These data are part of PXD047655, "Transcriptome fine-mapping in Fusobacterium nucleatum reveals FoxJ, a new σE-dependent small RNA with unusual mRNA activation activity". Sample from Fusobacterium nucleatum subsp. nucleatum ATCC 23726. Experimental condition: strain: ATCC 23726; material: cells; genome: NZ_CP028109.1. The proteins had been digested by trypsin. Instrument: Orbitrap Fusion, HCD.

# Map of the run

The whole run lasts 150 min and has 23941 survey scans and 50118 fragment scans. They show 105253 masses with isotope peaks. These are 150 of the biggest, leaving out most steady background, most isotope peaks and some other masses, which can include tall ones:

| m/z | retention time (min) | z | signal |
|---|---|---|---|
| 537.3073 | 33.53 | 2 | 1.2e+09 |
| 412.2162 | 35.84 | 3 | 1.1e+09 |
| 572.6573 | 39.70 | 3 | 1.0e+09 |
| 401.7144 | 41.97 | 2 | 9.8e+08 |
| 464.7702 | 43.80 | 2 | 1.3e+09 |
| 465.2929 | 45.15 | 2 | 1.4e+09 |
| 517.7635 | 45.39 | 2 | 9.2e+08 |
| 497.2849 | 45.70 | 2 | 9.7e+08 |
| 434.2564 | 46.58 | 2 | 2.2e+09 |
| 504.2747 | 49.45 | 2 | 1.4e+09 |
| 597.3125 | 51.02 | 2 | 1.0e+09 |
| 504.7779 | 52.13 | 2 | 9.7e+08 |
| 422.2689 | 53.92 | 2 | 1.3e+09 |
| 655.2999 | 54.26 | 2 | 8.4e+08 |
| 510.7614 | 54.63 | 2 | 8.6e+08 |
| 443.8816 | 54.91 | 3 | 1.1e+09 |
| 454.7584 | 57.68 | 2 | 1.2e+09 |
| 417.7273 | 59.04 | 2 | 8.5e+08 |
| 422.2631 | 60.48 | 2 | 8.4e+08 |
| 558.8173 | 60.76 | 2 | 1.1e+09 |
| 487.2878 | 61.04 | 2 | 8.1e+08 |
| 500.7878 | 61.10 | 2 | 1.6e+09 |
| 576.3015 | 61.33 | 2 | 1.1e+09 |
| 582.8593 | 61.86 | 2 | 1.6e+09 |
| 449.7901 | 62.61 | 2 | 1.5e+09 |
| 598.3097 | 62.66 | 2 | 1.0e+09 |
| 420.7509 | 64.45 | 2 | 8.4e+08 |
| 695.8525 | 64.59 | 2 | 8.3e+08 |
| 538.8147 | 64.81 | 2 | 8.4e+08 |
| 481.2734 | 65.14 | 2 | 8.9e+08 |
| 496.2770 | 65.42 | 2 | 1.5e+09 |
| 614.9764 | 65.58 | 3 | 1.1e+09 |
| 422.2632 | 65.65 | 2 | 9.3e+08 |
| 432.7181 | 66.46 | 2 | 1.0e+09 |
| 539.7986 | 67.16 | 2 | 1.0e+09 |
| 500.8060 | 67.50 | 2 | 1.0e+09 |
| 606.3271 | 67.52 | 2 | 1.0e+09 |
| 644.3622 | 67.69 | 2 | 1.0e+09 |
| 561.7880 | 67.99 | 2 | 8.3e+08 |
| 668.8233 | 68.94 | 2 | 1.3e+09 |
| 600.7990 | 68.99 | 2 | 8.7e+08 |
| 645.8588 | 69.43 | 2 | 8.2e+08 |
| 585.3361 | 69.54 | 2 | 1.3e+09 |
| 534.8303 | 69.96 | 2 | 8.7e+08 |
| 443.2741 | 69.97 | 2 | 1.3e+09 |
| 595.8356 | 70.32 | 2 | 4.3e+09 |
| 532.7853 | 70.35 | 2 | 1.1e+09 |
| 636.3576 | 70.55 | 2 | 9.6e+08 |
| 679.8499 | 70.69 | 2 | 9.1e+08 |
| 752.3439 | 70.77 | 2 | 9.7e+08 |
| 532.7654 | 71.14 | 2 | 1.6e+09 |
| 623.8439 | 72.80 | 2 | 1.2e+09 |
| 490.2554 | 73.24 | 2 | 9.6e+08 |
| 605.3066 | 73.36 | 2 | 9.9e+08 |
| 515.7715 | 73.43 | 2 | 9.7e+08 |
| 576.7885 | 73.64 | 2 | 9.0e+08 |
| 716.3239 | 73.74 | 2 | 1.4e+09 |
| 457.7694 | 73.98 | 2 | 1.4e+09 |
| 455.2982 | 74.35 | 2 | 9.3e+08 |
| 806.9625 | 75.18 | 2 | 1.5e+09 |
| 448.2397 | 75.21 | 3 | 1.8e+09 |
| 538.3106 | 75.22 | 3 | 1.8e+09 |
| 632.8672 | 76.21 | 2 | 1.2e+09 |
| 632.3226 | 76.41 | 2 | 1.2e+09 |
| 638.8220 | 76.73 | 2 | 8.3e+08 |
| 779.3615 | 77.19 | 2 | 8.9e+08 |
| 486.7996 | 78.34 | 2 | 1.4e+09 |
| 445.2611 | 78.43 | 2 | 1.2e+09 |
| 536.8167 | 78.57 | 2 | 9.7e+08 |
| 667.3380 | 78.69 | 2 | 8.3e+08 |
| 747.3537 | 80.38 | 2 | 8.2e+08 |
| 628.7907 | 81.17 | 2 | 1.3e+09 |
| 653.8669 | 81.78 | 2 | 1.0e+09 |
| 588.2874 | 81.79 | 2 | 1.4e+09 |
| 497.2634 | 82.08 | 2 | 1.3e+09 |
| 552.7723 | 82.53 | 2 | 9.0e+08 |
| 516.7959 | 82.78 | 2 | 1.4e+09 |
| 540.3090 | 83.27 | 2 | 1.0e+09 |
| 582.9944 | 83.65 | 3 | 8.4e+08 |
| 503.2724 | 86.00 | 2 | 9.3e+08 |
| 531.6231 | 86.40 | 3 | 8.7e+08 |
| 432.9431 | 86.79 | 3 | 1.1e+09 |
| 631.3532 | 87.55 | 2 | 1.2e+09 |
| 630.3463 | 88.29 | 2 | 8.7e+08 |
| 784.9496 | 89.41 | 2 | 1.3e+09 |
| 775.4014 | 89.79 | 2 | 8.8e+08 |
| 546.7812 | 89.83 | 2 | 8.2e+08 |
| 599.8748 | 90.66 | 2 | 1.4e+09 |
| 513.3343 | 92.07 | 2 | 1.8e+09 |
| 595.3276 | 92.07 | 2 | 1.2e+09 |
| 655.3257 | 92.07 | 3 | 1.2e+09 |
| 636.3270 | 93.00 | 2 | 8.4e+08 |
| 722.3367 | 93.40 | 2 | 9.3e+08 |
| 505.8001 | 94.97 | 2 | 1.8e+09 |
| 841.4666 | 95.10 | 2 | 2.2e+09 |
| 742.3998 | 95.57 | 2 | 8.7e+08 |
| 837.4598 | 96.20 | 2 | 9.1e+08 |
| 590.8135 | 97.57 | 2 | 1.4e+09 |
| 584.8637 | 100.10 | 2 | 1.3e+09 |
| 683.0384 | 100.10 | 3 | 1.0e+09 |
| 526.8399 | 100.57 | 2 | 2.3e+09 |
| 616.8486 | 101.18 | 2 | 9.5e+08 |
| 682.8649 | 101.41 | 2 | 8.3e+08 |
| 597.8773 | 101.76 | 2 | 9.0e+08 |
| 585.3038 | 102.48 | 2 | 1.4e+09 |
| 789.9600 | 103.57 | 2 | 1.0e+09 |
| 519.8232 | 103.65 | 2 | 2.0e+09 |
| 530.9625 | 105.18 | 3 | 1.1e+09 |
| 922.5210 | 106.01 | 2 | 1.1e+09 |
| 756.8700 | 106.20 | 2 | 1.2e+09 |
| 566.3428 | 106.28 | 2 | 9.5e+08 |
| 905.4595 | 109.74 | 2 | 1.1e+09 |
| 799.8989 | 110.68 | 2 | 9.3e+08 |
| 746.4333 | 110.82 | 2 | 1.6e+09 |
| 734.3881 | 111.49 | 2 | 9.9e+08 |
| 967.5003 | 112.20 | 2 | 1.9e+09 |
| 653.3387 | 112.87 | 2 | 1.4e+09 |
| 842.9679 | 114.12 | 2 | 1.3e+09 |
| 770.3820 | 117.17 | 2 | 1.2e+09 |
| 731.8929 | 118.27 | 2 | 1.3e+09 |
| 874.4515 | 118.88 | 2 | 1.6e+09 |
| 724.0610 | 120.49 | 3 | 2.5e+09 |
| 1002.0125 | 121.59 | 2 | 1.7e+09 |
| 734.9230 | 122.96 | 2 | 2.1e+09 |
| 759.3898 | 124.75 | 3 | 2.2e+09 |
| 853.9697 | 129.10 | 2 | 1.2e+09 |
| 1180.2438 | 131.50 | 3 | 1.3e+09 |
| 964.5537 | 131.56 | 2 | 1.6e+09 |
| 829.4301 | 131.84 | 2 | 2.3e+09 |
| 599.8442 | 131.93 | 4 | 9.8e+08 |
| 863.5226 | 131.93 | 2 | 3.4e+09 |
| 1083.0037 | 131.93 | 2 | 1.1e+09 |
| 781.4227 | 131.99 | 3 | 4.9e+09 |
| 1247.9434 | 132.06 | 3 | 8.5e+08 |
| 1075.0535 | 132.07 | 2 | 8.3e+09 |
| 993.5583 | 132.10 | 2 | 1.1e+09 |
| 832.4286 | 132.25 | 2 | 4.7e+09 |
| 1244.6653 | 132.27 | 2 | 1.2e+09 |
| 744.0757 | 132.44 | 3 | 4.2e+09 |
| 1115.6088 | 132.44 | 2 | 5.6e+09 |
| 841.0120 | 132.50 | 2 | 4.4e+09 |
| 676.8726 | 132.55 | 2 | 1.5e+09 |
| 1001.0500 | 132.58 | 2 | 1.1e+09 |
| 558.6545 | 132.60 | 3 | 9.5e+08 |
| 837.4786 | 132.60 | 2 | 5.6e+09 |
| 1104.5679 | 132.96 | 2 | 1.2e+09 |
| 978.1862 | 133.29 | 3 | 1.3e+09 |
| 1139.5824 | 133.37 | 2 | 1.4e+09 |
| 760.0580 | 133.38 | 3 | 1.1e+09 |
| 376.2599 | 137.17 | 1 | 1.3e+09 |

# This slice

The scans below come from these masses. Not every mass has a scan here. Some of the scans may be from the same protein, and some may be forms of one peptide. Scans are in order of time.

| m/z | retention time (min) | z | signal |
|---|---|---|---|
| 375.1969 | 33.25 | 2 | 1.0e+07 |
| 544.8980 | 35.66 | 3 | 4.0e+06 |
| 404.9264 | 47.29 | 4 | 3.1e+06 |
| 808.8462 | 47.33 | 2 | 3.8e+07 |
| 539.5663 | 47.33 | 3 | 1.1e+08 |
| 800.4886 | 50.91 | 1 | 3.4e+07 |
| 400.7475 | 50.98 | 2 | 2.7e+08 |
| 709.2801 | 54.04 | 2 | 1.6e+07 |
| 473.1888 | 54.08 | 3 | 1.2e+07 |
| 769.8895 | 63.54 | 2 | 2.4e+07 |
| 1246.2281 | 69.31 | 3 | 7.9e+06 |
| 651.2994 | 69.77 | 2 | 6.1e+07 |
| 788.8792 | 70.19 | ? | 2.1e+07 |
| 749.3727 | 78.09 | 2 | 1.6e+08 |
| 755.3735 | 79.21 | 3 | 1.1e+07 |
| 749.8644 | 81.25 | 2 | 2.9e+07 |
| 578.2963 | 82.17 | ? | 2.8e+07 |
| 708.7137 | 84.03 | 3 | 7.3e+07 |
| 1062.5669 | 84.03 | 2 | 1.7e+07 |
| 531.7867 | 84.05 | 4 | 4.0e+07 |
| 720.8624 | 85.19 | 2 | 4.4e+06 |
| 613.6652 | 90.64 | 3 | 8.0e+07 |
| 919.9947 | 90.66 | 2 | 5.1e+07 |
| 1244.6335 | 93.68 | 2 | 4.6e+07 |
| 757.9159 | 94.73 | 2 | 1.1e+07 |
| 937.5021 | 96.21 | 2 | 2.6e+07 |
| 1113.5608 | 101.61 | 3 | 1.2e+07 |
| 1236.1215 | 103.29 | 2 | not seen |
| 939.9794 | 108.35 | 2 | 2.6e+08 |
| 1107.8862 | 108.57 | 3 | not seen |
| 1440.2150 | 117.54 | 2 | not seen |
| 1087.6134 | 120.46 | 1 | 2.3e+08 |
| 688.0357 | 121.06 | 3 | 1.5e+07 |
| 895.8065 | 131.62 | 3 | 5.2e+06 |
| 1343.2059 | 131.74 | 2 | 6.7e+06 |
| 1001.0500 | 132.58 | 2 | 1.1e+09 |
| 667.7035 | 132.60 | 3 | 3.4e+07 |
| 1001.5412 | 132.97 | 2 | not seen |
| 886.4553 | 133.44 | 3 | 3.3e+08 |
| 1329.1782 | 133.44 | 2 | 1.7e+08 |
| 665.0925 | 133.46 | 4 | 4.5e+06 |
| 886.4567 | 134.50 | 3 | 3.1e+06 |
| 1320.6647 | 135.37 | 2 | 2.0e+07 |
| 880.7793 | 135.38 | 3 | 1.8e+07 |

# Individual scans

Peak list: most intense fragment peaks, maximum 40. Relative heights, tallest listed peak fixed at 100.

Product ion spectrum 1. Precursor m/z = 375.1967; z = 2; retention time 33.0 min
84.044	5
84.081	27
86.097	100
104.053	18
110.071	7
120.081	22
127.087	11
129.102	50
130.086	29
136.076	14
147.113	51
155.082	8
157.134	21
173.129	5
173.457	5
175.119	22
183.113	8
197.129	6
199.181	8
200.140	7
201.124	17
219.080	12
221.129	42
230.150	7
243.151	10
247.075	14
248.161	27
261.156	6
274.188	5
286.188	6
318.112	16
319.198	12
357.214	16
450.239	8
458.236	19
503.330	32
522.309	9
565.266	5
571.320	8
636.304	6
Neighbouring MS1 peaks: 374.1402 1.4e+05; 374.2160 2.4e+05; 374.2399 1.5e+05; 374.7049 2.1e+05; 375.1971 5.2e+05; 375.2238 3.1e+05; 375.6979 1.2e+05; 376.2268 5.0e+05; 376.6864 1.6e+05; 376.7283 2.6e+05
Marked peaks: y1 147.113 | y2 248.161 | y3 319.198 | y4 450.239 | y5 565.266 | y6 636.304 | y1-H2O 129.102 | y1-NH3 130.086 | y2-H2O 230.150 | a2 157.134 | internal DM-CO 219.080 | internal DM 247.075 | internal ADM 318.112 | immonium K-NH3 84.081 | immonium L/I 86.097 | immonium M 104.053
Proposed peptide: LADMATK
Posterior probability: 99%
From: Rubredoxin (bcd, D5RDA0)

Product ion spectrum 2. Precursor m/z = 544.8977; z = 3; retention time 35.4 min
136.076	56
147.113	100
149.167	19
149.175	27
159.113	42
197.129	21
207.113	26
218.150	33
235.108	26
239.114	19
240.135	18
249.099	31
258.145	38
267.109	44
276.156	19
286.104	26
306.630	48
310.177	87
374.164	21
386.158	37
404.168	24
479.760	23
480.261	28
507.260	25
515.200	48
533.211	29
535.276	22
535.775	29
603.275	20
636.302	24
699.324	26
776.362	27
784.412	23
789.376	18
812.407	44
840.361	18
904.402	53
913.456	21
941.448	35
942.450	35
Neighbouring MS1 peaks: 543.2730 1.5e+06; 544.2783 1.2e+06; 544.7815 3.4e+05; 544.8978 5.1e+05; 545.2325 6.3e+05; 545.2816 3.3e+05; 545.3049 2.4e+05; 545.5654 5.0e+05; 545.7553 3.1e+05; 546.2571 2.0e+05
Marked peaks: y1 147.113 | y2 218.150 | y5 507.260 | y6 636.302 | y8 840.361 | b2 267.109 | b3 404.168 | b4 533.211 | y8-CH4SO 776.362 | b2-H2O 249.099 | b3-H2O 386.158 | b4-H2O 515.200 | b5-H2O^2 306.630 | a2 239.114 | immonium Y 136.076
Proposed peptide: EHHEPYGM(+15.99)ESAMAK
Posterior probability: 99%
From: Rubredoxin (bcd, D5RDA0)

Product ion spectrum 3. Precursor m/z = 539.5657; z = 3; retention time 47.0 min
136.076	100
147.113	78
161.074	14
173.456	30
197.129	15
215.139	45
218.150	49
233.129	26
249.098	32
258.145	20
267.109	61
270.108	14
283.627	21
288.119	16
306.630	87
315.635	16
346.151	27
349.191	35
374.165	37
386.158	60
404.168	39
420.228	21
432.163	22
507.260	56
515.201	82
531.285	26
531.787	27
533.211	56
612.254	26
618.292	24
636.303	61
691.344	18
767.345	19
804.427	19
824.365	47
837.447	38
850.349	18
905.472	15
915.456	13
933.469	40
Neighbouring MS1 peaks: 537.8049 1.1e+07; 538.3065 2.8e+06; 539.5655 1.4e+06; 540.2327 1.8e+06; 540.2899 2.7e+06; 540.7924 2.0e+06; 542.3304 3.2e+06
Compared with scan 2, this peptide measures about 16.00 Da lighter. The peaks in common include that scan's b2, b3, b4, y1, y2, y5 and y6. Shifted by that mass: that scan's y8 to 824.365.
Marked peaks: y1 147.113 | y2 218.150 | y3 349.191 | y4 420.228 | y5 507.260 | y6 636.303 | y7 767.345 | y8 824.365 | b2 267.109 | b3 404.168 | b4 533.211 | b5^2 315.635 | b7 850.349 | y6-H2O 618.292 | b2-H2O 249.098 | b3-H2O 386.158 | b4-H2O 515.201 | b5-H2O 612.254 | b5-H2O^2 306.630 | internal ESA-H2O 270.108 | internal ESA 288.119 | immonium Y 136.076
Proposed peptide: EHHEPYGMESAMAK
Posterior probability: 99%
From: Rubredoxin (bcd, D5RDA0)

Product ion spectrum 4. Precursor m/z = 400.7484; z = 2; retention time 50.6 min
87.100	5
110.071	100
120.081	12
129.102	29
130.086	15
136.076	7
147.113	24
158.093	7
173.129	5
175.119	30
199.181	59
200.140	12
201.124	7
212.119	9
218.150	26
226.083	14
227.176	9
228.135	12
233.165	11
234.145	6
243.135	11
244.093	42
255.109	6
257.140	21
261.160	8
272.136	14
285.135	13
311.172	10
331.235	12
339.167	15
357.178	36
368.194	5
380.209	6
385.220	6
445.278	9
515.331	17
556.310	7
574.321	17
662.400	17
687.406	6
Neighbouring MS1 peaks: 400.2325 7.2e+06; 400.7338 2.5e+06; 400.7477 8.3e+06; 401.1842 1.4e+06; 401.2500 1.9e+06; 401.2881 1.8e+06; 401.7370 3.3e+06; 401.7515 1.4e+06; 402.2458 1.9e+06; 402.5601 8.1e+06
Marked peaks: y1 147.113 | y2 218.150 | y3 331.235 | y4 445.278 | y5 574.321 | y6 687.406 | b2 227.176 | y1-H2O 129.102 | y1-NH3 130.086 | y2-H2O 200.140 | y2-NH3 201.124 | y5-H2O 556.310 | a2 199.181 | internal IEN-H2O 339.167 | internal IEN 357.178
Proposed peptide: LIENLAK
Posterior probability: 99%
From: Rubredoxin (bcd, D5RDA0)

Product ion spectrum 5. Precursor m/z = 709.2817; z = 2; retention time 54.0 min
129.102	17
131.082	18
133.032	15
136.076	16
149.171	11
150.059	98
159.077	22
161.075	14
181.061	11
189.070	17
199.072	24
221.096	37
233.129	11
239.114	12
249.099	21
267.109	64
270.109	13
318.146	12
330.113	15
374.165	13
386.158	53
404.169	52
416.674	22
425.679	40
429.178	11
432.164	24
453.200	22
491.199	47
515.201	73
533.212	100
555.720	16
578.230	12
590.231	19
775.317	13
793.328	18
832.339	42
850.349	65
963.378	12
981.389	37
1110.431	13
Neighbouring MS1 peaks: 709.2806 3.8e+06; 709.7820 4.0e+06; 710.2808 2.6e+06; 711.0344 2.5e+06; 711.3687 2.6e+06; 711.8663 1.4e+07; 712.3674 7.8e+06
Against scan 3, the neutral mass is about 199.13 Da lighter. Recurring here: scan 3's b2, b3, b4 and b7. Shifted by that mass: scan 3's y3 to 150.059 (y1 here), y4 to 221.096 (y2 here).
Marked peaks: y1 150.059 | y2 221.096 | b2 267.109 | b3 404.169 | b4 533.212 | b6 793.328 | b7 850.349 | b7^2 425.679 | b8 981.389 | b8^2 491.199 | b9 1110.431 | b9^2 555.720 | b2-H2O 249.099 | b3-H2O 386.158 | b4-H2O 515.201 | b6-H2O 775.317 | b7-H2O 832.339 | b7-H2O^2 416.674 | b8-H2O 963.378 | b10-H2O^2 590.231 | a2 239.114 | internal SA-CO 131.082 | internal SA 159.077 | internal GM-CO 161.075 | internal GM 189.070 | internal PYG 318.146 | internal PYGME 578.230 | immonium Y 136.076
Proposed peptide: EHHEPYGMESAM
Posterior probability: 99%
From: Rubredoxin (bcd, D5RDA0)

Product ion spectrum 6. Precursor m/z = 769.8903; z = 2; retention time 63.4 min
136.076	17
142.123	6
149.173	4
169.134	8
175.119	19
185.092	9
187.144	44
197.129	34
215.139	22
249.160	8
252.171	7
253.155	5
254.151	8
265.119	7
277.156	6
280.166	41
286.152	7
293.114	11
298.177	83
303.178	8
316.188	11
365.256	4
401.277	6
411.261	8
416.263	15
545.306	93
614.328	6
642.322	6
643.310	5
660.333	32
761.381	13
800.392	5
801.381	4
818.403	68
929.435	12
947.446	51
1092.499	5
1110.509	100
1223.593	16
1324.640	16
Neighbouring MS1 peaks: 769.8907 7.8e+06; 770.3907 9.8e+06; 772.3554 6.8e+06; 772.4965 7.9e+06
Marked peaks: y1 175.119 | y2 303.178 | y3 416.263 | y4 545.306 | y5 660.333 | y6 761.381 | y7 818.403 | y8 947.446 | y9 1110.509 | y10 1223.593 | y11 1324.640 | b2 215.139 | b3 316.188 | y2-NH3 286.152 | y5-H2O 642.322 | y5-NH3 643.310 | y7-H2O 800.392 | y7-NH3 801.381 | y8-H2O 929.435 | y9-H2O 1092.499 | b2-H2O 197.129 | b3-H2O 298.177 | b4-H2O 411.261 | a2 187.144 | internal IY-CO 249.160 | internal YE-CO 265.119 | internal IY 277.156 | internal YE 293.114 | immonium Y 136.076
Proposed peptide: ITTIYEGTN(+0.98)EIQR
Posterior probability: 99%
From: Rubredoxin (bcd, D5RDA0)

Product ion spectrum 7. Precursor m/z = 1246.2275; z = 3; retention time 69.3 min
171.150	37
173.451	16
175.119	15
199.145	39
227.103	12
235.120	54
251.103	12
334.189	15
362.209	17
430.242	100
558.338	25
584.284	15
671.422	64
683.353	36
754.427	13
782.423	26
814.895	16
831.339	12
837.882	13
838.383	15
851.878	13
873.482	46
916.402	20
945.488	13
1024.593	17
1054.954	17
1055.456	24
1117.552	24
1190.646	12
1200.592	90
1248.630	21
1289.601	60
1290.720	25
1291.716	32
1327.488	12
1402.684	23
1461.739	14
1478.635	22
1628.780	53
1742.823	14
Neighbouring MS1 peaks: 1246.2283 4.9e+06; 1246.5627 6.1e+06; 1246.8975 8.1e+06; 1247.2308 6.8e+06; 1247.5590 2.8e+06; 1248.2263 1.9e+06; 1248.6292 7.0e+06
Marked peaks: y1 175.119 | y4 430.242 | y5 558.338 | y6 671.422 | y8 873.482 | y10 1117.552 | y12 1289.601 | y13 1402.684 | y15 1628.780 | y15^2 814.895 | y16 1742.823 | b2 199.145 | b3 362.209 | b6 683.353 | b7 782.423 | b8 945.488 | b15^2 851.878 | b16^2 916.402 | b18^2 1054.954 | a2 171.150 | a7 754.427 | internal PE 227.103 | internal PH 235.120 | internal YS 251.103 | internal PHV 334.189 | b18^2 isotope 1055.456
Proposed peptide: VVYSPHVYVC(+57.02)SGC(+57.02)GHEYNPEIGDEDSDIKPGTR
Posterior probability: 99%
From: Rubredoxin (bcd, D5RDA0)

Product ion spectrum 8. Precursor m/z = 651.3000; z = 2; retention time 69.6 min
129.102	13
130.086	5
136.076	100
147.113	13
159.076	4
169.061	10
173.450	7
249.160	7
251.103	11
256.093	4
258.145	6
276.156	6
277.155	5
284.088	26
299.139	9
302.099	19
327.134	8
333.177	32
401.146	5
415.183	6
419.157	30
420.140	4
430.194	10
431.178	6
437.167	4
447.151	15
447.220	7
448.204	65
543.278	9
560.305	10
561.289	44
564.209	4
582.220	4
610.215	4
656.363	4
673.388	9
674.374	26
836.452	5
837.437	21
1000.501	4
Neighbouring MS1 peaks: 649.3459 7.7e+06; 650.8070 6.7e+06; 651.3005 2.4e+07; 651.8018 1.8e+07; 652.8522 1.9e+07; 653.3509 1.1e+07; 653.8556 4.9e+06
Marked peaks: y1 147.113 | y2 276.156 | y3 333.177 | y4 448.204 | y5 561.289 | y6 674.374 | y7 837.437 | y8 1000.501 | b3 302.099 | y1-H2O 129.102 | y1-NH3 130.086 | y2-H2O 258.145 | y4-H2O 430.194 | y4-NH3 431.178 | y5-H2O 543.278 | y6-H2O 656.363 | b2-H2O 169.061 | b3-H2O 284.088 | b4-H2O 447.151 | b5-H2O 610.215 | a2 159.076 | internal YI-CO 249.160 | internal YI 277.155 | internal YY-CO 299.139 | internal YY 327.134 | internal LN(+0.98)GE 415.183 | immonium Y 136.076
Proposed peptide: EGDYYILN(+0.98)GEK
Posterior probability: 98%
From: Rubredoxin (bcd, D5RDA0)

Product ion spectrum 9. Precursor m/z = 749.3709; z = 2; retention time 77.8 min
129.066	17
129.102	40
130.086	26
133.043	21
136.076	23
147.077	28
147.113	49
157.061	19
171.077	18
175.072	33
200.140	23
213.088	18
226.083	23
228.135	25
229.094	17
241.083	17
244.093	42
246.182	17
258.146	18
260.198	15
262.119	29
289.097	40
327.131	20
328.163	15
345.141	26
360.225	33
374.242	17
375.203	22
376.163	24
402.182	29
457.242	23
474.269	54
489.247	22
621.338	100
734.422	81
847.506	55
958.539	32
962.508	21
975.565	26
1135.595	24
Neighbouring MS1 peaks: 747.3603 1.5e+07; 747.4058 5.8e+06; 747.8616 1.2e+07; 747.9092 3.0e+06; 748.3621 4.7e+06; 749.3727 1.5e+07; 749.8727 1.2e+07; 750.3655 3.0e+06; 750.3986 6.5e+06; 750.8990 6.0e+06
Marked peaks: y1 147.113 | y2 246.182 | y3 360.225 | y4 474.269 | y5 621.338 | y6 734.422 | y7 847.506 | y8 975.565 | y9 1135.595 | b2 175.072 | y1-H2O 129.102 | y1-NH3 130.086 | y4-NH3 457.242 | y8-NH3 958.539 | b2-H2O 157.061 | b3-H2O 244.093 | b4-H2O 345.141 | a2 147.077 | internal NN 229.094 | internal FN 262.119 | internal C(+57.02)Q 289.097 | internal NNV 328.163 | internal LFN 375.203 | internal FNN 376.163 | internal C(+57.02)QL 402.182 | internal LFNN 489.247 | immonium C(cam) 133.043
Proposed peptide: SSSTC(+57.02)QLLFNNVK
Posterior probability: 99%
From: Rubredoxin (bcd, D5RDA0)

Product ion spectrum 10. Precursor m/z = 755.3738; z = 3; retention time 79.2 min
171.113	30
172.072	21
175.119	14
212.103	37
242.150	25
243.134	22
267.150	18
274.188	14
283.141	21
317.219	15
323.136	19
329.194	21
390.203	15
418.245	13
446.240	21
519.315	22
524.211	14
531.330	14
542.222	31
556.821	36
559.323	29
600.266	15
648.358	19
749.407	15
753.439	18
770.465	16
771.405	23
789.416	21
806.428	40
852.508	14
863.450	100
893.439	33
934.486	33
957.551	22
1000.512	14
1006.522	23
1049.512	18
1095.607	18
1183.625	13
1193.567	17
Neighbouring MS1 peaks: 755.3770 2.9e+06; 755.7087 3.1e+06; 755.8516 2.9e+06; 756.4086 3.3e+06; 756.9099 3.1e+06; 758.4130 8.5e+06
Marked peaks: y3 317.219 | y5 519.315 | y6 648.358 | y7 749.407 | y8 806.428 | y9 863.450 | y10 934.486 | y11 1049.512 | y13 1193.567 | b2 171.113 | b3 242.150 | b5 446.240 | b6 559.323 | b8 789.416 | b10 1000.512 | b8-H2O 771.405 | a5 418.245 | a6 531.330 | internal PN 212.103 | internal PNA 283.141 | internal PNAGSD 542.222
Proposed peptide: LGAFGLTEPNAGSDAGGTETTAVK
Posterior probability: 99%
From: Rubredoxin (bcd, D5RDA0)

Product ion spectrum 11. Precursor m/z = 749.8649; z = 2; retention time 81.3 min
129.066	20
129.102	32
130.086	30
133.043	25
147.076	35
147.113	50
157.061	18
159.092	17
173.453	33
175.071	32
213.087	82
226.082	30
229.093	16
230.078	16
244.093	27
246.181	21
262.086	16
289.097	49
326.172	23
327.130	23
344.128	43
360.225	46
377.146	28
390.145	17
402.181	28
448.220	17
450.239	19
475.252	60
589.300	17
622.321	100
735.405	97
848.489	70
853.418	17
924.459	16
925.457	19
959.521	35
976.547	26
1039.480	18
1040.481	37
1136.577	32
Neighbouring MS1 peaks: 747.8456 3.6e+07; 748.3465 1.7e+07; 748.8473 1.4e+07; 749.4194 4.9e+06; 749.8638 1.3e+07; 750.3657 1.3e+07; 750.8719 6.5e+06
Compared with scan 9, the neutral mass is about 0.99 Da heavier. Recurring here: scan 9's b2, y1, y2 and y3. Moved by the same mass: that scan's y4 to 475.252, y5 to 622.321, y6 to 735.405, y7 to 848.489, y8 to 976.547.
Marked peaks: y1 147.113 | y2 246.181 | y3 360.225 | y4 475.252 | y5 622.321 | y6 735.405 | y7 848.489 | y8 976.547 | y9 1136.577 | b2 175.071 | y1-H2O 129.102 | y1-NH3 130.086 | y8-NH3 959.521 | b2-H2O 157.061 | b3-H2O 244.093 | a2 147.076 | internal N(+0.98)N 230.078 | internal TC(+57.02) 262.086 | internal C(+57.02)Q 289.097 | internal FN(+0.98)N 377.146 | internal TC(+57.02)Q 390.145 | internal C(+57.02)QL 402.181 | immonium C(cam) 133.043
Proposed peptide: SSSTC(+57.02)QLLFN(+0.98)NVK
Posterior probability: 90%
Competing matches: SSSTC(+57.02)QLLFNN(+0.98)VK, probability 10%
From: Rubredoxin (bcd, D5RDA0)

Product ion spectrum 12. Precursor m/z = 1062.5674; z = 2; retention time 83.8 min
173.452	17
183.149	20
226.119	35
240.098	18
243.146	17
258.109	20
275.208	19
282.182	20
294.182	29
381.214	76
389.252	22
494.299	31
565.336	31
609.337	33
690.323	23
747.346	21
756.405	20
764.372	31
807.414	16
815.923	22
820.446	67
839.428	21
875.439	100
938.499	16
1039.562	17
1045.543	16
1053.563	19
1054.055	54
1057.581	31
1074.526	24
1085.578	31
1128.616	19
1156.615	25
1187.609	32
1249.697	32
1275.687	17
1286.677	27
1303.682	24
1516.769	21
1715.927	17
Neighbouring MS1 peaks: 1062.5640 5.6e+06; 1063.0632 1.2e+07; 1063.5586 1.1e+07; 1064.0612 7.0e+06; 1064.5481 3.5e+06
Marked peaks: y2 294.182 | y3 381.214 | y4 494.299 | y5 565.336 | y9 1039.562 | y11 1249.697 | b5 690.323 | b6 747.346 | b7 875.439 | b9 1085.578 | b10 1156.615 | b11 1303.682 | b14^2 815.923 | b14-NH3^2 807.414 | a9 1057.581 | a10 1128.616 | a11 1275.687 | precursor-H2O^2 1053.563 | precursor-NH3^2 1054.055 | internal EQ-H2O 240.098 | internal EQ 258.109 | internal PIA 282.182
Proposed peptide: EREQFGKPIAFQQAISFK
Posterior probability: 99%
From: Rubredoxin (bcd, D5RDA0)

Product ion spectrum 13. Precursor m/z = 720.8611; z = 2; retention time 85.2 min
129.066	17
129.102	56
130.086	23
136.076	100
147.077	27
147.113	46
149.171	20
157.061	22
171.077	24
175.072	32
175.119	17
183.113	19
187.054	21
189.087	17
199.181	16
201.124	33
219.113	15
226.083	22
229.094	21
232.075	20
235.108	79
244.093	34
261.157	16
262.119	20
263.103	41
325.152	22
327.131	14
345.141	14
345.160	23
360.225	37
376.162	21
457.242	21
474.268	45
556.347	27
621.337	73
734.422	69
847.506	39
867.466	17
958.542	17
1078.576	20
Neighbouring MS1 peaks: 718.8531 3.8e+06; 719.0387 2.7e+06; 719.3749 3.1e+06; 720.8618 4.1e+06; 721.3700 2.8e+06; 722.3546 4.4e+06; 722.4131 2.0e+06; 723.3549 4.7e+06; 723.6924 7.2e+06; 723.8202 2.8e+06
Relative to scan 9, this peptide measures about 57.02 Da lighter. Recurring here: scan 9's b2, y1, y3, y4, y5, y6 and y7. Moved by the same mass: scan 9's y9 to 1078.576.
Marked peaks: y1 147.113 | y3 360.225 | y4 474.268 | y5 621.337 | y6 734.422 | y7 847.506 | y9 1078.576 | b2 175.072 | y1-H2O 129.102 | y1-NH3 130.086 | y4-NH3 457.242 | y8-NH3 958.542 | b2-H2O 157.061 | b3-H2O 244.093 | b4-H2O 345.141 | a2 147.077 | internal ST-H2O 171.077 | internal ST 189.087 | internal NN 229.094 | internal CQ 232.075 | internal FN 262.119 | internal CQL 345.160 | internal FNN 376.162
Proposed peptide: SSSTCQLLFNNVK
Posterior probability: 99%
From: Rubredoxin (bcd, D5RDA0)

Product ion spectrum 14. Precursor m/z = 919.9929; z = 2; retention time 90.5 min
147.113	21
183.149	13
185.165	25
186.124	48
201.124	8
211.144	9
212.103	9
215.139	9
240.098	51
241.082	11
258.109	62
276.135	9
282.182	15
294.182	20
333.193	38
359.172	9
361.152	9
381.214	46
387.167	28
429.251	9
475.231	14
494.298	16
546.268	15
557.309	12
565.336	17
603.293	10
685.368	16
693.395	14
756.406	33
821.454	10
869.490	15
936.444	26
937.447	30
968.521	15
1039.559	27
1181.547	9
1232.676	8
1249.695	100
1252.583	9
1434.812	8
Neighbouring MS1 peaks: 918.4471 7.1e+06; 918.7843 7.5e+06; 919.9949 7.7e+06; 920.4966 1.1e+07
Compared with scan 12, this peptide measures about 285.15 Da lighter. Recurring here: scan 12's y2, y3, y4, y5, y9 and y11.
Marked peaks: y1 147.113 | y2 294.182 | y3 381.214 | y4 494.298 | y5 565.336 | y6 693.395 | y7 821.454 | y8 968.521 | y9 1039.559 | y11 1249.695 | y13 1434.812 | b2 258.109 | y11-NH3 1232.676 | b2-H2O 240.098 | b2-NH3 241.082 | b3-H2O 387.167 | internal PI-CO 183.149 | internal GK 186.124 | internal IS 201.124 | internal PI 211.144 | internal QF 276.135 | internal PIA 282.182 | internal FGK 333.193 | internal PIAF 429.251 | internal AFQQ 475.231 | internal PIAFQ 557.309 | internal PIAFQQ 685.368
Proposed peptide: EQFGKPIAFQQAISFK
Posterior probability: 99%
From: Rubredoxin (bcd, D5RDA0)

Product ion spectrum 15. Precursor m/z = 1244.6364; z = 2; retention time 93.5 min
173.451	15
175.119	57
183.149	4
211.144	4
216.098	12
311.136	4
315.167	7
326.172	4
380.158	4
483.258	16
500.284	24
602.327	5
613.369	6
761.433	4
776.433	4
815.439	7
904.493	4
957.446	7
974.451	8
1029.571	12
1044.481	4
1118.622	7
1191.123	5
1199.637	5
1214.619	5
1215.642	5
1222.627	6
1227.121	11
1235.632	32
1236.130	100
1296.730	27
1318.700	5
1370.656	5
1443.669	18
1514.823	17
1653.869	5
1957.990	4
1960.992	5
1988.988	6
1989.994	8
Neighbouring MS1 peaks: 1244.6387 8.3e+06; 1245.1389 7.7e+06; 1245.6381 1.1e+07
Marked peaks: y1 175.119 | y4 500.284 | y5 613.369 | y6 776.433 | y7 904.493 | y9 1118.622 | y11 1318.700 | y13 1514.823 | b10 974.451 | b14 1370.656 | b19 1988.988 | y4-NH3 483.258 | y17-NH3 1957.990 | b4-NH3 311.136 | a19 1960.992 | precursor-H2O^2 1235.632 | precursor-NH3^2 1236.130 | internal LP-CO 183.149 | internal LP 211.144 | internal PLD 326.172 | b19 isotope 1989.994
Proposed peptide: QAGASVGC(+57.02)SRPVAETLQYLPLDR
Posterior probability: 90%
From: Rubredoxin (bcd, D5RDA0)
Looks chimeric with: SQVYSTAVDNQPAVTINVLQGER, charge 2, m/z 1245.13; its peaks: b2 216.098 | b3 315.167 | y5 602.327 | y7 815.439 | y9 1029.571 | y12 1296.730 | y15 1653.869

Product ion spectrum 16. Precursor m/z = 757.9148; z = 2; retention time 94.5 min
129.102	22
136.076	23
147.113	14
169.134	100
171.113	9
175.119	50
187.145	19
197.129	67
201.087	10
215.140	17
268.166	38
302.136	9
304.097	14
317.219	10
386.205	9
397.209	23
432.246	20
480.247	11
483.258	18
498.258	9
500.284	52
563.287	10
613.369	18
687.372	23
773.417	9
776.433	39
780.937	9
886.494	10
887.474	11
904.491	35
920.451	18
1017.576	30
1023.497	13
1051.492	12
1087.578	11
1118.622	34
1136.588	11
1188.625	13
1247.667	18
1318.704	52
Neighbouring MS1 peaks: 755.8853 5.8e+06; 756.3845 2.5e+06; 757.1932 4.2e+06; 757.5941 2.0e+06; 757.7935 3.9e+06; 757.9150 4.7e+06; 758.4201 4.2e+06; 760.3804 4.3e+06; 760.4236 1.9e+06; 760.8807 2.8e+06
Relative to scan 15, this peptide measures about 973.44 Da lighter. Shared peaks include scan 15's y1, y4, y5, y6, y7, y9 and y11. Shifted by that mass: that scan's b14 to 397.209 (b4 here).
Marked peaks: y1 175.119 | y4 500.284 | y5 613.369 | y6 776.433 | y7 904.491 | y8 1017.576 | y9 1118.622 | y10 1247.667 | y11 1318.704 | b2 197.129 | b3 268.166 | b4 397.209 | b5 498.258 | y3-NH3 386.205 | y4-NH3 483.258 | b5-H2O 480.247 | a2 169.134 | internal VA 171.113 | internal TL-CO 187.145 | internal AE 201.087 | internal TL 215.140 | internal AET 302.136 | immonium Y 136.076
Proposed peptide: PVAETLQYLPLDR
Posterior probability: 99%
From: Rubredoxin (bcd, D5RDA0)

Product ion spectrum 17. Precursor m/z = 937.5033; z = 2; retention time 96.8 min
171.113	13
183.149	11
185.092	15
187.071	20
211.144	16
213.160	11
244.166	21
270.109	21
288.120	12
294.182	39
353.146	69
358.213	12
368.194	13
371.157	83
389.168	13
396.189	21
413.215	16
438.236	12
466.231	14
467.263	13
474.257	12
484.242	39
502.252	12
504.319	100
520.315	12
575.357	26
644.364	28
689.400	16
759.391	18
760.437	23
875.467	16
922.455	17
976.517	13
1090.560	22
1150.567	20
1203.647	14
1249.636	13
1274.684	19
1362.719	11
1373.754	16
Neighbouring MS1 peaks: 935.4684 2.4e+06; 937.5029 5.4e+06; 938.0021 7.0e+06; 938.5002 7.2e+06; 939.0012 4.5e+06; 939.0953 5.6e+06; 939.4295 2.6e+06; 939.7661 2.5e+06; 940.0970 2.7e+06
Marked peaks: y2 294.182 | y4 504.319 | y5 575.357 | y6 689.400 | y7 760.437 | b2 187.071 | b3 288.120 | b4 389.168 | b5 502.252 | b3-H2O 270.109 | b4-H2O 371.157 | b5-H2O 484.242 | a5 474.257 | internal VA 171.113 | internal PI-CO 183.149 | internal PI 211.144 | internal IV 213.160 | internal PIF 358.213
Proposed peptide: DATTIVAINTNANAPIFK
Posterior probability: 99%
From: Rubredoxin (bcd, D5RDA0)

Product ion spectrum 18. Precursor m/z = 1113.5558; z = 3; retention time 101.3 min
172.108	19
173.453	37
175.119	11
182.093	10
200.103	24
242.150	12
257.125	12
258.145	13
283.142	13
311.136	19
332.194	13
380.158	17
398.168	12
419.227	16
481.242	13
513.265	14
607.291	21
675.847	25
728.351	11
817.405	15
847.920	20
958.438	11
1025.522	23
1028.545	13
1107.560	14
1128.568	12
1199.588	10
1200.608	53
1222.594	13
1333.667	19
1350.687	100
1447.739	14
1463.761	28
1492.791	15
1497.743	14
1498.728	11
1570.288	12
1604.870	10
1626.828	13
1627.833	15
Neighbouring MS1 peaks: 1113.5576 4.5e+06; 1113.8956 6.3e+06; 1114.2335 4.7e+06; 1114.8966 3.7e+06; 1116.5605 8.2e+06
Against scan 15, this peptide measures about 850.39 Da heavier. Moved by the same mass: scan 15's y1 to 1025.522 (y9 here), y4 to 1350.687 (y12 here), y5 to 1463.761 (y13 here), y6 to 1626.828 (y14 here).
Marked peaks: y3 332.194 | y4 419.227 | y6 607.291 | y9 1025.522 | y9^2 513.265 | y12 1350.687 | y12^2 675.847 | y13 1463.761 | y14 1626.828 | y29^2 1570.288 | b2 200.103 | b3 257.125 | y2-NH3 258.145 | y12-NH3 1333.667 | y27-NH3^2 1497.743 | b2-H2O 182.093 | b4-NH3 311.136 | b5-NH3 398.168 | b17-H2O^2 847.920 | a2 172.108 | precursor-H2O^3 1107.560 | internal LQ 242.150 | y14 isotope 1627.833
Proposed peptide: QAGASVGC(+57.02)SRPVAETLQYLPLDRYVGMSGQK
Posterior probability: 90%
From: Rubredoxin (bcd, D5RDA0)

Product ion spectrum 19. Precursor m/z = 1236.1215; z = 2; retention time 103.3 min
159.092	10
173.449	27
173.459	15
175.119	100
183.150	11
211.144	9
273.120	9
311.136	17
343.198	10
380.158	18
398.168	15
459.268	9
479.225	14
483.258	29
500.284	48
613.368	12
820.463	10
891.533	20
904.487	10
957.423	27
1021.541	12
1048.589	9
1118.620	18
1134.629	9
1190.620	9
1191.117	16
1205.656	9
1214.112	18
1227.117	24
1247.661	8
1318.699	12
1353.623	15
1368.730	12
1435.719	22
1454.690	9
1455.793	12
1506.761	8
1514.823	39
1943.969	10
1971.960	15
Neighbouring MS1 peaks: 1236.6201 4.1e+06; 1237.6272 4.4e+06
Against scan 15, this peptide measures about 17.03 Da lighter. Shared peaks include that scan's y1, y4, y5, y7, y9, y11 and y13. Shifted by that mass: that scan's b10 to 957.423, b14 to 1353.623, b19 to 1971.960.
Marked peaks: y1 175.119 | y4 500.284 | y5 613.368 | y7 904.487 | y9 1118.620 | y10 1247.661 | y11 1318.699 | y13 1514.823 | b4 311.136 | b5 398.168 | b10 957.423 | b14 1353.623 | b19 1971.960 | y2-NH3 273.120 | y4-NH3 483.258 | b5-H2O 380.158 | b6-H2O 479.225 | a19 1943.969 | precursor-H2O^2 1227.117 | internal LP-CO 183.150 | internal LP 211.144 | internal TLQ 343.198
Proposed peptide: (-17.03)-QAGASVGC(+57.02)SRPVAETLQYLPLDR
Posterior probability: 99%
From: Rubredoxin (bcd, D5RDA0)

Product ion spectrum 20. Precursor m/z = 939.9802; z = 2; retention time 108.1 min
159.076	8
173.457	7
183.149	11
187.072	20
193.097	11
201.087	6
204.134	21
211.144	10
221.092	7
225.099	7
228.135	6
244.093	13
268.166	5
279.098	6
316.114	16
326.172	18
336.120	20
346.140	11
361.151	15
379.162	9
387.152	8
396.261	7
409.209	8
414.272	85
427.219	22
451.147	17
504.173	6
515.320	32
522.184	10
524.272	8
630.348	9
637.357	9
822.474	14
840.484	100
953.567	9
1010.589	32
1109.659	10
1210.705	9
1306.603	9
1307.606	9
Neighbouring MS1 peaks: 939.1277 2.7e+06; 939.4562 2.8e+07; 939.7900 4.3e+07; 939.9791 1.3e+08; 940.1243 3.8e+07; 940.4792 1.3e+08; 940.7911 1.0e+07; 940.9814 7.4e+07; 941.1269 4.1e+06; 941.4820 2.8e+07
Marked peaks: y2 204.134 | y4 414.272 | y5 515.320 | y6 630.348 | y8 840.484 | y9 953.567 | y10 1010.589 | y11 1109.659 | y12 1210.705 | b2 187.072 | b3 244.093 | b5 522.184 | y4-H2O 396.261 | y8-H2O 822.474 | b5-H2O 504.173 | a2 159.076 | internal IP-CO 183.149 | internal GY-CO 193.097 | internal IP 211.144 | internal GY 221.092 | internal GIP 268.166 | internal YD 279.098 | internal PLD 326.172 | internal DGY 336.120 | internal PLDT 427.219 | internal DGYD 451.147 | internal PLDTP 524.272 | internal PLDTPI 637.357
Proposed peptide: ADGYDFTVGIPLDTPIGK
Posterior probability: 99%
From: Rubredoxin (bcd, D5RDA0)

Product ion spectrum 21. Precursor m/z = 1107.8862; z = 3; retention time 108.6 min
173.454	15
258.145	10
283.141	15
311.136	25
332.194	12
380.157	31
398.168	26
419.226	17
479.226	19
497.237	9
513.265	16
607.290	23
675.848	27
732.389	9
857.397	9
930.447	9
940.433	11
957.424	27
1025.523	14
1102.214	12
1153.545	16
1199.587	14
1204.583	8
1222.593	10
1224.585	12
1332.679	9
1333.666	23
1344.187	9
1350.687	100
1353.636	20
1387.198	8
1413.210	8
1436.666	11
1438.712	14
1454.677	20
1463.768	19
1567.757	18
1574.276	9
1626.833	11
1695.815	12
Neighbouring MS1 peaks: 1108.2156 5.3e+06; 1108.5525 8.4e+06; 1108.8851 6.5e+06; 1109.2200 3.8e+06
Relative to scan 18, this peptide measures about 17.01 Da lighter. The peaks in common include scan 18's y4, y6, y9, y9^2, y12, y12^2, y13 and y14.
Marked peaks: y3 332.194 | y4 419.226 | y6 607.290 | y9 1025.523 | y9^2 513.265 | y12 1350.687 | y12^2 675.848 | y13 1463.768 | y13^2 732.389 | y14 1626.833 | y25^2 1413.210 | b4 311.136 | b5 398.168 | b6 497.237 | b10 957.424 | b12 1153.545 | b13 1224.585 | b14 1353.636 | b15 1454.677 | b16 1567.757 | b17 1695.815 | y2-NH3 258.145 | y12-H2O 1332.679 | y12-NH3 1333.666 | b5-H2O 380.157 | b6-H2O 479.226 | b15-H2O 1436.666 | a4 283.141 | precursor-NH3^3 1102.214
Proposed peptide: (-17.03)-QAGASVGC(+57.02)SRPVAETLQYLPLDRYVGMSGQK
Posterior probability: 99%
From: Rubredoxin (bcd, D5RDA0)

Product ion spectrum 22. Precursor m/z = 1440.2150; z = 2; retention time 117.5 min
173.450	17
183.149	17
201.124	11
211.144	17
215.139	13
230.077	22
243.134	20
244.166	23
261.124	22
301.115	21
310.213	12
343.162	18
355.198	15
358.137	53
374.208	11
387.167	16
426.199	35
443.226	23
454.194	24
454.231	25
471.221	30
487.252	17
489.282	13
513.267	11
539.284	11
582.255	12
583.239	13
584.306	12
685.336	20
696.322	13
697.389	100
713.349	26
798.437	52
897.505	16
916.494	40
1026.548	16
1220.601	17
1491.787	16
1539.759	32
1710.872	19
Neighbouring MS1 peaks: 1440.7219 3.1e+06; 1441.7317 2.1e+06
Marked peaks: no ion series assigned
Proposed peptide: unidentified

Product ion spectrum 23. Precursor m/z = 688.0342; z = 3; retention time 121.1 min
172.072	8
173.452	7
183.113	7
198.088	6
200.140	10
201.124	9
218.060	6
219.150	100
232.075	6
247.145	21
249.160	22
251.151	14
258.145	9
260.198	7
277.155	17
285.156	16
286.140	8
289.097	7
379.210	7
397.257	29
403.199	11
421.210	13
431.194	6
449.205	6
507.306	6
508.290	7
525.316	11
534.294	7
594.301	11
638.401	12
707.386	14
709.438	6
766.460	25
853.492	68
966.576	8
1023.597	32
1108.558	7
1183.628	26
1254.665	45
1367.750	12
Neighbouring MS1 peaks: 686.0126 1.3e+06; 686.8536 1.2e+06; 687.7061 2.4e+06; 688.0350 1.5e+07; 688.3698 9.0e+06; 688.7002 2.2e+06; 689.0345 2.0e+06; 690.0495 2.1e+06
Marked peaks: y2 260.198 | y3 397.257 | y4 525.316 | y5 638.401 | y6 709.438 | y7 766.460 | y8 853.492 | y9 966.576 | y10 1023.597 | y11 1183.628 | y12 1254.665 | y13 1367.750 | b2 247.145 | y4-H2O 507.306 | y4-NH3 508.290 | a2 219.150 | internal IS-H2O 183.113 | internal IS 201.124 | internal C(+57.02)G 218.060 | internal AC(+57.02) 232.075 | internal LY-CO 249.160 | internal HL 251.151 | internal GIS 258.145 | internal LY 277.155 | internal GN(+0.98)L 286.140 | internal AC(+57.02)G 289.097 | internal LQH 379.210 | internal GN(+0.98)LY 449.205
Proposed peptide: FVGN(+0.98)LYIAC(+57.02)GISGALQHLK
Posterior probability: 50%
Competing matches: FVGNLYIAC(+57.02)GISGALQHLK via the M+1 peak, probability 45%
From: Rubredoxin (bcd, D5RDA0)

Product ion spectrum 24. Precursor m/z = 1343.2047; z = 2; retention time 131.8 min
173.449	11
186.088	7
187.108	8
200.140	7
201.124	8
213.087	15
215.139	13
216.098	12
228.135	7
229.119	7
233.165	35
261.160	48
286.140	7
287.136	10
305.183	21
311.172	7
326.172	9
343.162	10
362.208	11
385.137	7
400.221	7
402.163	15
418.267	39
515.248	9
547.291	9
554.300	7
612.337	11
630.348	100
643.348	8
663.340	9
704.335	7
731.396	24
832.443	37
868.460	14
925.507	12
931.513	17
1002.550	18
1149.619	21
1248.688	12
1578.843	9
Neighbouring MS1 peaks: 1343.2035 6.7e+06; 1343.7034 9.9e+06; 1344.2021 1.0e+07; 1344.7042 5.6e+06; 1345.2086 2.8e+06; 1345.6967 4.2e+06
Marked peaks: y3 305.183 | y4 418.267 | y6 630.348 | y7 731.396 | y8 832.443 | y9 931.513 | y10 1002.550 | y11 1149.619 | y12 1248.688 | b2 261.160 | y6-H2O 612.337 | b6-NH3 643.348 | a2 233.165 | internal NA 186.088 | internal VT 201.124 | internal PD 213.087 | internal IT 215.139 | internal TN 216.098 | internal DI 229.119 | internal ADV 286.140 | internal TNA 287.136 | internal PDI 326.172 | internal FIT 362.208 | internal ITNA 400.221 | internal TNAD 402.163
Proposed peptide: IFITNADVAETYVVFAVTTPDIGTK
Posterior probability: 90%
From: Rubredoxin (bcd, D5RDA0)

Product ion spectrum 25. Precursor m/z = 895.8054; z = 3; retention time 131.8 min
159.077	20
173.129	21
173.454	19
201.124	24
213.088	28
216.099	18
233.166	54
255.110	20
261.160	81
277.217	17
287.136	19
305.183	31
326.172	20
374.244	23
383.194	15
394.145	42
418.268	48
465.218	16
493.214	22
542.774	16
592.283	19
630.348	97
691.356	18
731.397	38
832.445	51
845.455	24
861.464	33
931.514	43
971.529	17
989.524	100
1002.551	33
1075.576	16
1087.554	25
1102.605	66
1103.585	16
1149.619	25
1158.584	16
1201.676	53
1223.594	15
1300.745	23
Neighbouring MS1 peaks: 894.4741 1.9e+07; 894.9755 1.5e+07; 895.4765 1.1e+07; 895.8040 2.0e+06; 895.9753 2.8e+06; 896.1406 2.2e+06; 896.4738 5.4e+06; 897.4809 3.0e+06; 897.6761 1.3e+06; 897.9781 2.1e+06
Same neutral mass as scan 24, in a different charge state and at about the same time. Shared peaks include scan 24's y3, y4, y6, y7, y8, y9, y10 and y11.
Marked peaks: y3 305.183 | y4 418.268 | y6 630.348 | y7 731.397 | y8 832.445 | y9 931.514 | y10 1002.551 | y11 1149.619 | b2 261.160 | b3 374.244 | y4-NH3^2 201.124 | a2 233.166 | internal GT 159.077 | internal PD 213.088 | internal TN 216.099 | internal TNA 287.136 | internal PDI 326.172 | internal PDIG 383.194
Proposed peptide: IFITNADVAETYVVFAVTTPDIGTK
Posterior probability: 90%
From: Rubredoxin (bcd, D5RDA0)

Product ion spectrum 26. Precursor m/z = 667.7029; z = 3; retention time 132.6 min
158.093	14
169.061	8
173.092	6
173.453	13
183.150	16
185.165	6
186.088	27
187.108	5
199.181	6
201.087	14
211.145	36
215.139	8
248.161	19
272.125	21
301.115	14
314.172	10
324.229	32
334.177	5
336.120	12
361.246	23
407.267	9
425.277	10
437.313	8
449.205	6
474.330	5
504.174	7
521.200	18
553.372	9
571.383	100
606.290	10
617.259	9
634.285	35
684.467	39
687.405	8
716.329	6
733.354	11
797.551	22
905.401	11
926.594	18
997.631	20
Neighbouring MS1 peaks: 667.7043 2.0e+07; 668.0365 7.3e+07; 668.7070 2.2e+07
Marked peaks: y2 248.161 | y3 361.246 | y4 474.330 | y5 571.383 | y6 684.467 | y7 797.551 | y8 926.594 | y9 997.631 | b2 186.088 | b3 301.115 | b5 521.200 | b6 634.285 | b7 733.354 | b9 905.401 | y5-H2O 553.372 | b2-NH3 169.061 | b5-NH3 504.174 | b6-NH3 617.259 | b7-NH3 716.329 | a2 158.093 | a6 606.290 | internal AE-CO 173.092 | internal LP-CO 183.150 | internal AE 201.087 | internal LP 211.145 | internal LT 215.139 | internal VGD 272.125 | internal AEI 314.172 | internal ILP 324.229 | internal YGI 334.177 | internal DYG 336.120 | internal PLLT 425.277 | internal ILPL 437.313 | internal DYGI 449.205
Proposed peptide: NADYGIVGDVAEILPLLTK
Posterior probability: 99%
From: Rubredoxin (bcd, D5RDA0)

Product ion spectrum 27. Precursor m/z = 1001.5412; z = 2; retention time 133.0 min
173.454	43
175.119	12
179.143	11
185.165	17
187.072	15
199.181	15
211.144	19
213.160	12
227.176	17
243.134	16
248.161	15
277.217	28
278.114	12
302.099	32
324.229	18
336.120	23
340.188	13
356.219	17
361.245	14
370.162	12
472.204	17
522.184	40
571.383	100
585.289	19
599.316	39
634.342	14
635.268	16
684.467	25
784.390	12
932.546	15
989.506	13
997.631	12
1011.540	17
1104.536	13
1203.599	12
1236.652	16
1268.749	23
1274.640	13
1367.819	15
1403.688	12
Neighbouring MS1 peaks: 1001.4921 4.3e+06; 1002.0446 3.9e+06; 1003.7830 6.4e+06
Against scan 26, this peptide measures about 0.98 Da heavier. Recurring here: that scan's y2, y3, y5, y6 and y9. Shifted by that mass: scan 26's b2 to 187.072, b3 to 302.099, b5 to 522.184, b6 to 635.268.
Marked peaks: y2 248.161 | y3 361.245 | y5 571.383 | y6 684.467 | y9 997.631 | y12 1268.749 | y13 1367.819 | b2 187.072 | b3 302.099 | b5 522.184 | b6 635.268 | internal ILP 324.229 | internal DYG 336.120 | internal EIL 356.219
Proposed peptide: N(+0.98)ADYGIVGDVAEILPLLTK
Posterior probability: 98%
From: Rubredoxin (bcd, D5RDA0)

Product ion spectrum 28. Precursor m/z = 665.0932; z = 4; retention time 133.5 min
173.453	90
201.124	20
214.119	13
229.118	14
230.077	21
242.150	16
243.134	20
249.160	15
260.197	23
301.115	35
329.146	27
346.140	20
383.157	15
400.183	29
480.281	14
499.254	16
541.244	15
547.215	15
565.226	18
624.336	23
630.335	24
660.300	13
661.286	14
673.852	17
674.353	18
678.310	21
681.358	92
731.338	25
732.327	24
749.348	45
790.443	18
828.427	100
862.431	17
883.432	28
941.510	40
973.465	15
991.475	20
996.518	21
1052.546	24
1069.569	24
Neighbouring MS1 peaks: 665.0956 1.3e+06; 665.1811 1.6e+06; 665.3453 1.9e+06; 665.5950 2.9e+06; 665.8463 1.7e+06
Marked peaks: y2 260.197 | y4 480.281 | y6 624.336 | y7 681.358 | y8 828.427 | y9 941.510 | y10 1069.569 | b5 565.226 | b6 678.310 | b7 749.348 | b8 862.431 | b9 991.475 | y10-NH3 1052.546 | b3-NH3 346.140 | b5-H2O 547.215 | b6-H2O 660.300 | b6-NH3 661.286 | b7-H2O 731.338 | b7-NH3 732.327 | b9-H2O 973.465 | internal DI-CO 201.124 | internal VN 214.119 | internal DI 229.118 | internal ND 230.077 | internal QI 242.150 | internal LE 243.134 | internal NDA 301.115 | internal VND 329.146 | internal VNDA 400.183
Proposed peptide: QYASDIALEVVNDAVQIFGGSGYLK
Posterior probability: 99%
From: Rubredoxin (bcd, D5RDA0)

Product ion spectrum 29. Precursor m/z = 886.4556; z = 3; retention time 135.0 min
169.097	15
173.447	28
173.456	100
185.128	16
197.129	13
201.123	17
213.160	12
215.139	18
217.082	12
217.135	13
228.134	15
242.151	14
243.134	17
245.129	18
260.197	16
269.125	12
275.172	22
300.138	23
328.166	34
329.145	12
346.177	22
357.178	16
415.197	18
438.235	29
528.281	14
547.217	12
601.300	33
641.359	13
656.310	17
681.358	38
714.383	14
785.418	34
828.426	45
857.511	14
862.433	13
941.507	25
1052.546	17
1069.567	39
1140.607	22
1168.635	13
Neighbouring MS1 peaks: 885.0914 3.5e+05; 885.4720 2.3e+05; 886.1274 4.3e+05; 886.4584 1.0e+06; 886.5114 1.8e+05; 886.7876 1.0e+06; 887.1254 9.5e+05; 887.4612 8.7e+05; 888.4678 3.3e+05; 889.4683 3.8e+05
Same neutral mass as scan 28, at another charge. The peaks in common include that scan's b8, y2, y7, y8, y9 and y10.
Marked peaks: y2 260.197 | y7 681.358 | y8 828.426 | y9 941.507 | y10 1069.567 | y11 1168.635 | b8 862.433 | y10-NH3 1052.546 | b5-H2O 547.217 | internal VND 329.145
Proposed peptide: QYASDIALEVVNDAVQIFGGSGYLK
Posterior probability: 90%
From: Rubredoxin (bcd, D5RDA0)

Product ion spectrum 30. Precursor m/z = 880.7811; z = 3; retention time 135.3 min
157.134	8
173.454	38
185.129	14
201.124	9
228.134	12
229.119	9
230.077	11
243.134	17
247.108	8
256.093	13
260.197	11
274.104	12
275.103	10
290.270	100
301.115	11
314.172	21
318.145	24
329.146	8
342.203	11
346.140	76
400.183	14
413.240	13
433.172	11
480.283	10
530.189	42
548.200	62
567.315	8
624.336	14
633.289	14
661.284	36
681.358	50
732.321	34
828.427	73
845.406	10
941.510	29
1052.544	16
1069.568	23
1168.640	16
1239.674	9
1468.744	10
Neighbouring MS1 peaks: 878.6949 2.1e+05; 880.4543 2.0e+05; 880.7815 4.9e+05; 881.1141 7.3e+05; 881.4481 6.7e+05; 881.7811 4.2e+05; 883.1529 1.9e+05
Against scan 28, this peptide measures about 17.02 Da lighter. Recurring here: that scan's y2, y4, y6, y7, y8, y9 and y10. Moved by the same mass: scan 28's b5 to 548.200, b6 to 661.284, b7 to 732.321, b8 to 845.406.
Marked peaks: y2 260.197 | y4 480.283 | y5 567.315 | y6 624.336 | y7 681.358 | y8 828.427 | y9 941.510 | y10 1069.568 | y11 1168.640 | y12 1239.674 | y14 1468.744 | b2 275.103 | b3 346.140 | b4 433.172 | b5 548.200 | b6 661.284 | b7 732.321 | b8 845.406 | y10-NH3 1052.544 | b5-H2O 530.189 | a2 247.108 | a3 318.145 | a6 633.289 | internal IA-CO 157.134 | internal IA 185.129 | internal DI-CO 201.124 | internal VQ 228.134 | internal DI 229.119 | internal ND 230.077 | internal LE 243.134 | internal ASD-H2O 256.093 | internal ASD 274.104 | internal NDA 301.115 | internal ALE 314.172 | internal VND 329.146 | internal LEV 342.203 | internal VNDA 400.183 | internal DIAL 413.240
Proposed peptide: (-17.03)-QYASDIALEVVNDAVQIFGGSGYLK
Posterior probability: 99%
From: Rubredoxin (bcd, D5RDA0)

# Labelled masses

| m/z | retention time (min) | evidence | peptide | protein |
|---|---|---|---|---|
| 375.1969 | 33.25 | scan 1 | LADMATK | bcd |
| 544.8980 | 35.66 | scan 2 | EHHEPYGM(+15.99)ESAMAK | bcd |
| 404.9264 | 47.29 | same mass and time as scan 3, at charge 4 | EHHEPYGMESAMAK | bcd |
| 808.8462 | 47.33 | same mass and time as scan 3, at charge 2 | EHHEPYGMESAMAK | bcd |
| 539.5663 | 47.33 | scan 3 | EHHEPYGMESAMAK | bcd |
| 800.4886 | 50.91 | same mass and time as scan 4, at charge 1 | LIENLAK | bcd |
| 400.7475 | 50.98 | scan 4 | LIENLAK | bcd |
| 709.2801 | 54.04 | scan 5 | EHHEPYGMESAM | bcd |
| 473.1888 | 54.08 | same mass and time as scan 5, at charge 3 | EHHEPYGMESAM | bcd |
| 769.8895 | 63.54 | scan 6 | ITTIYEGTN(+0.98)EIQR | bcd |
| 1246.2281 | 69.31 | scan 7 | VVYSPHVYVC(+57.02)SGC(+57.02)GHEYNPEIGDEDSDIKPGTR | bcd |
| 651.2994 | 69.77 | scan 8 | EGDYYILN(+0.98)GEK | bcd |
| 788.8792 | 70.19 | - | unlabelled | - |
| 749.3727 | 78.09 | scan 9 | SSSTC(+57.02)QLLFNNVK | bcd |
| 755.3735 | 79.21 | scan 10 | LGAFGLTEPNAGSDAGGTETTAVK | bcd |
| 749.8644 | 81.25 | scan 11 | SSSTC(+57.02)QLLFN(+0.98)NVK (site uncertain) | bcd |
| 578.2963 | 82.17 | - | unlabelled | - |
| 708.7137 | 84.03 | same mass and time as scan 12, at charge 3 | EREQFGKPIAFQQAISFK | bcd |
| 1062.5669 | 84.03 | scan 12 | EREQFGKPIAFQQAISFK | bcd |
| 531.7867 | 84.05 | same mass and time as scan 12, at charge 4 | EREQFGKPIAFQQAISFK | bcd |
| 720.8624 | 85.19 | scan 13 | SSSTCQLLFNNVK | bcd |
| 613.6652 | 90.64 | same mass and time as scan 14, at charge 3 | EQFGKPIAFQQAISFK | bcd |
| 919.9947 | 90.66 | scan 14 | EQFGKPIAFQQAISFK | bcd |
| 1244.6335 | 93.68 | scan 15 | QAGASVGC(+57.02)SRPVAETLQYLPLDR | bcd |
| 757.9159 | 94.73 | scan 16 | PVAETLQYLPLDR | bcd |
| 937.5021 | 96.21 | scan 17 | DATTIVAINTNANAPIFK | bcd |
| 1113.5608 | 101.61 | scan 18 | QAGASVGC(+57.02)SRPVAETLQYLPLDRYVGMSGQK | bcd |
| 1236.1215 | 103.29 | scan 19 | (-17.03)-QAGASVGC(+57.02)SRPVAETLQYLPLDR | bcd |
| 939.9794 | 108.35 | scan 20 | ADGYDFTVGIPLDTPIGK | bcd |
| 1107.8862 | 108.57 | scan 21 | (-17.03)-QAGASVGC(+57.02)SRPVAETLQYLPLDRYVGMSGQK | bcd |
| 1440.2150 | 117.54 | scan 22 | unlabelled | - |
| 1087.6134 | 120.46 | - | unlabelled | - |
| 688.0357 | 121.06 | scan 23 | FVGN(+0.98)LYIAC(+57.02)GISGALQHLK (uncertain) | bcd |
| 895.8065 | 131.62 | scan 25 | IFITNADVAETYVVFAVTTPDIGTK | bcd |
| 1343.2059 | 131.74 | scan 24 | IFITNADVAETYVVFAVTTPDIGTK | bcd |
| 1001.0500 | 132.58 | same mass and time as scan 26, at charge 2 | NADYGIVGDVAEILPLLTK | bcd |
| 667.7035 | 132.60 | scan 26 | NADYGIVGDVAEILPLLTK | bcd |
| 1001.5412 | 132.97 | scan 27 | N(+0.98)ADYGIVGDVAEILPLLTK | bcd |
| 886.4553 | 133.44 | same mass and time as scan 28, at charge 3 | QYASDIALEVVNDAVQIFGGSGYLK | bcd |
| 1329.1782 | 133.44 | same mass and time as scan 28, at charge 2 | QYASDIALEVVNDAVQIFGGSGYLK | bcd |
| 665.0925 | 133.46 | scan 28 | QYASDIALEVVNDAVQIFGGSGYLK | bcd |
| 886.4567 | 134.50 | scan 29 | QYASDIALEVVNDAVQIFGGSGYLK | bcd |
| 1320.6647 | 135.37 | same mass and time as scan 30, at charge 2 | (-17.03)-QYASDIALEVVNDAVQIFGGSGYLK | bcd |
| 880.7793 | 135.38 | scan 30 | (-17.03)-QYASDIALEVVNDAVQIFGGSGYLK | bcd |

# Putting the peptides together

- Scans 1, 2, 3, 4, 5, 6, 7, 8, 9, 10, 11, 12, 13, 14, 15, 16, 17, 18, 19, 20, 21, 23, 24, 25, 26, 27, 28, 29 and 30: 20 peptides of Rubredoxin (bcd, D5RDA0). These scans cover residues 120-179, 206-218, 267-291, 307-345, 358-370, 424-441, 460-516, 520-556 and 580-612 of its 636 residues.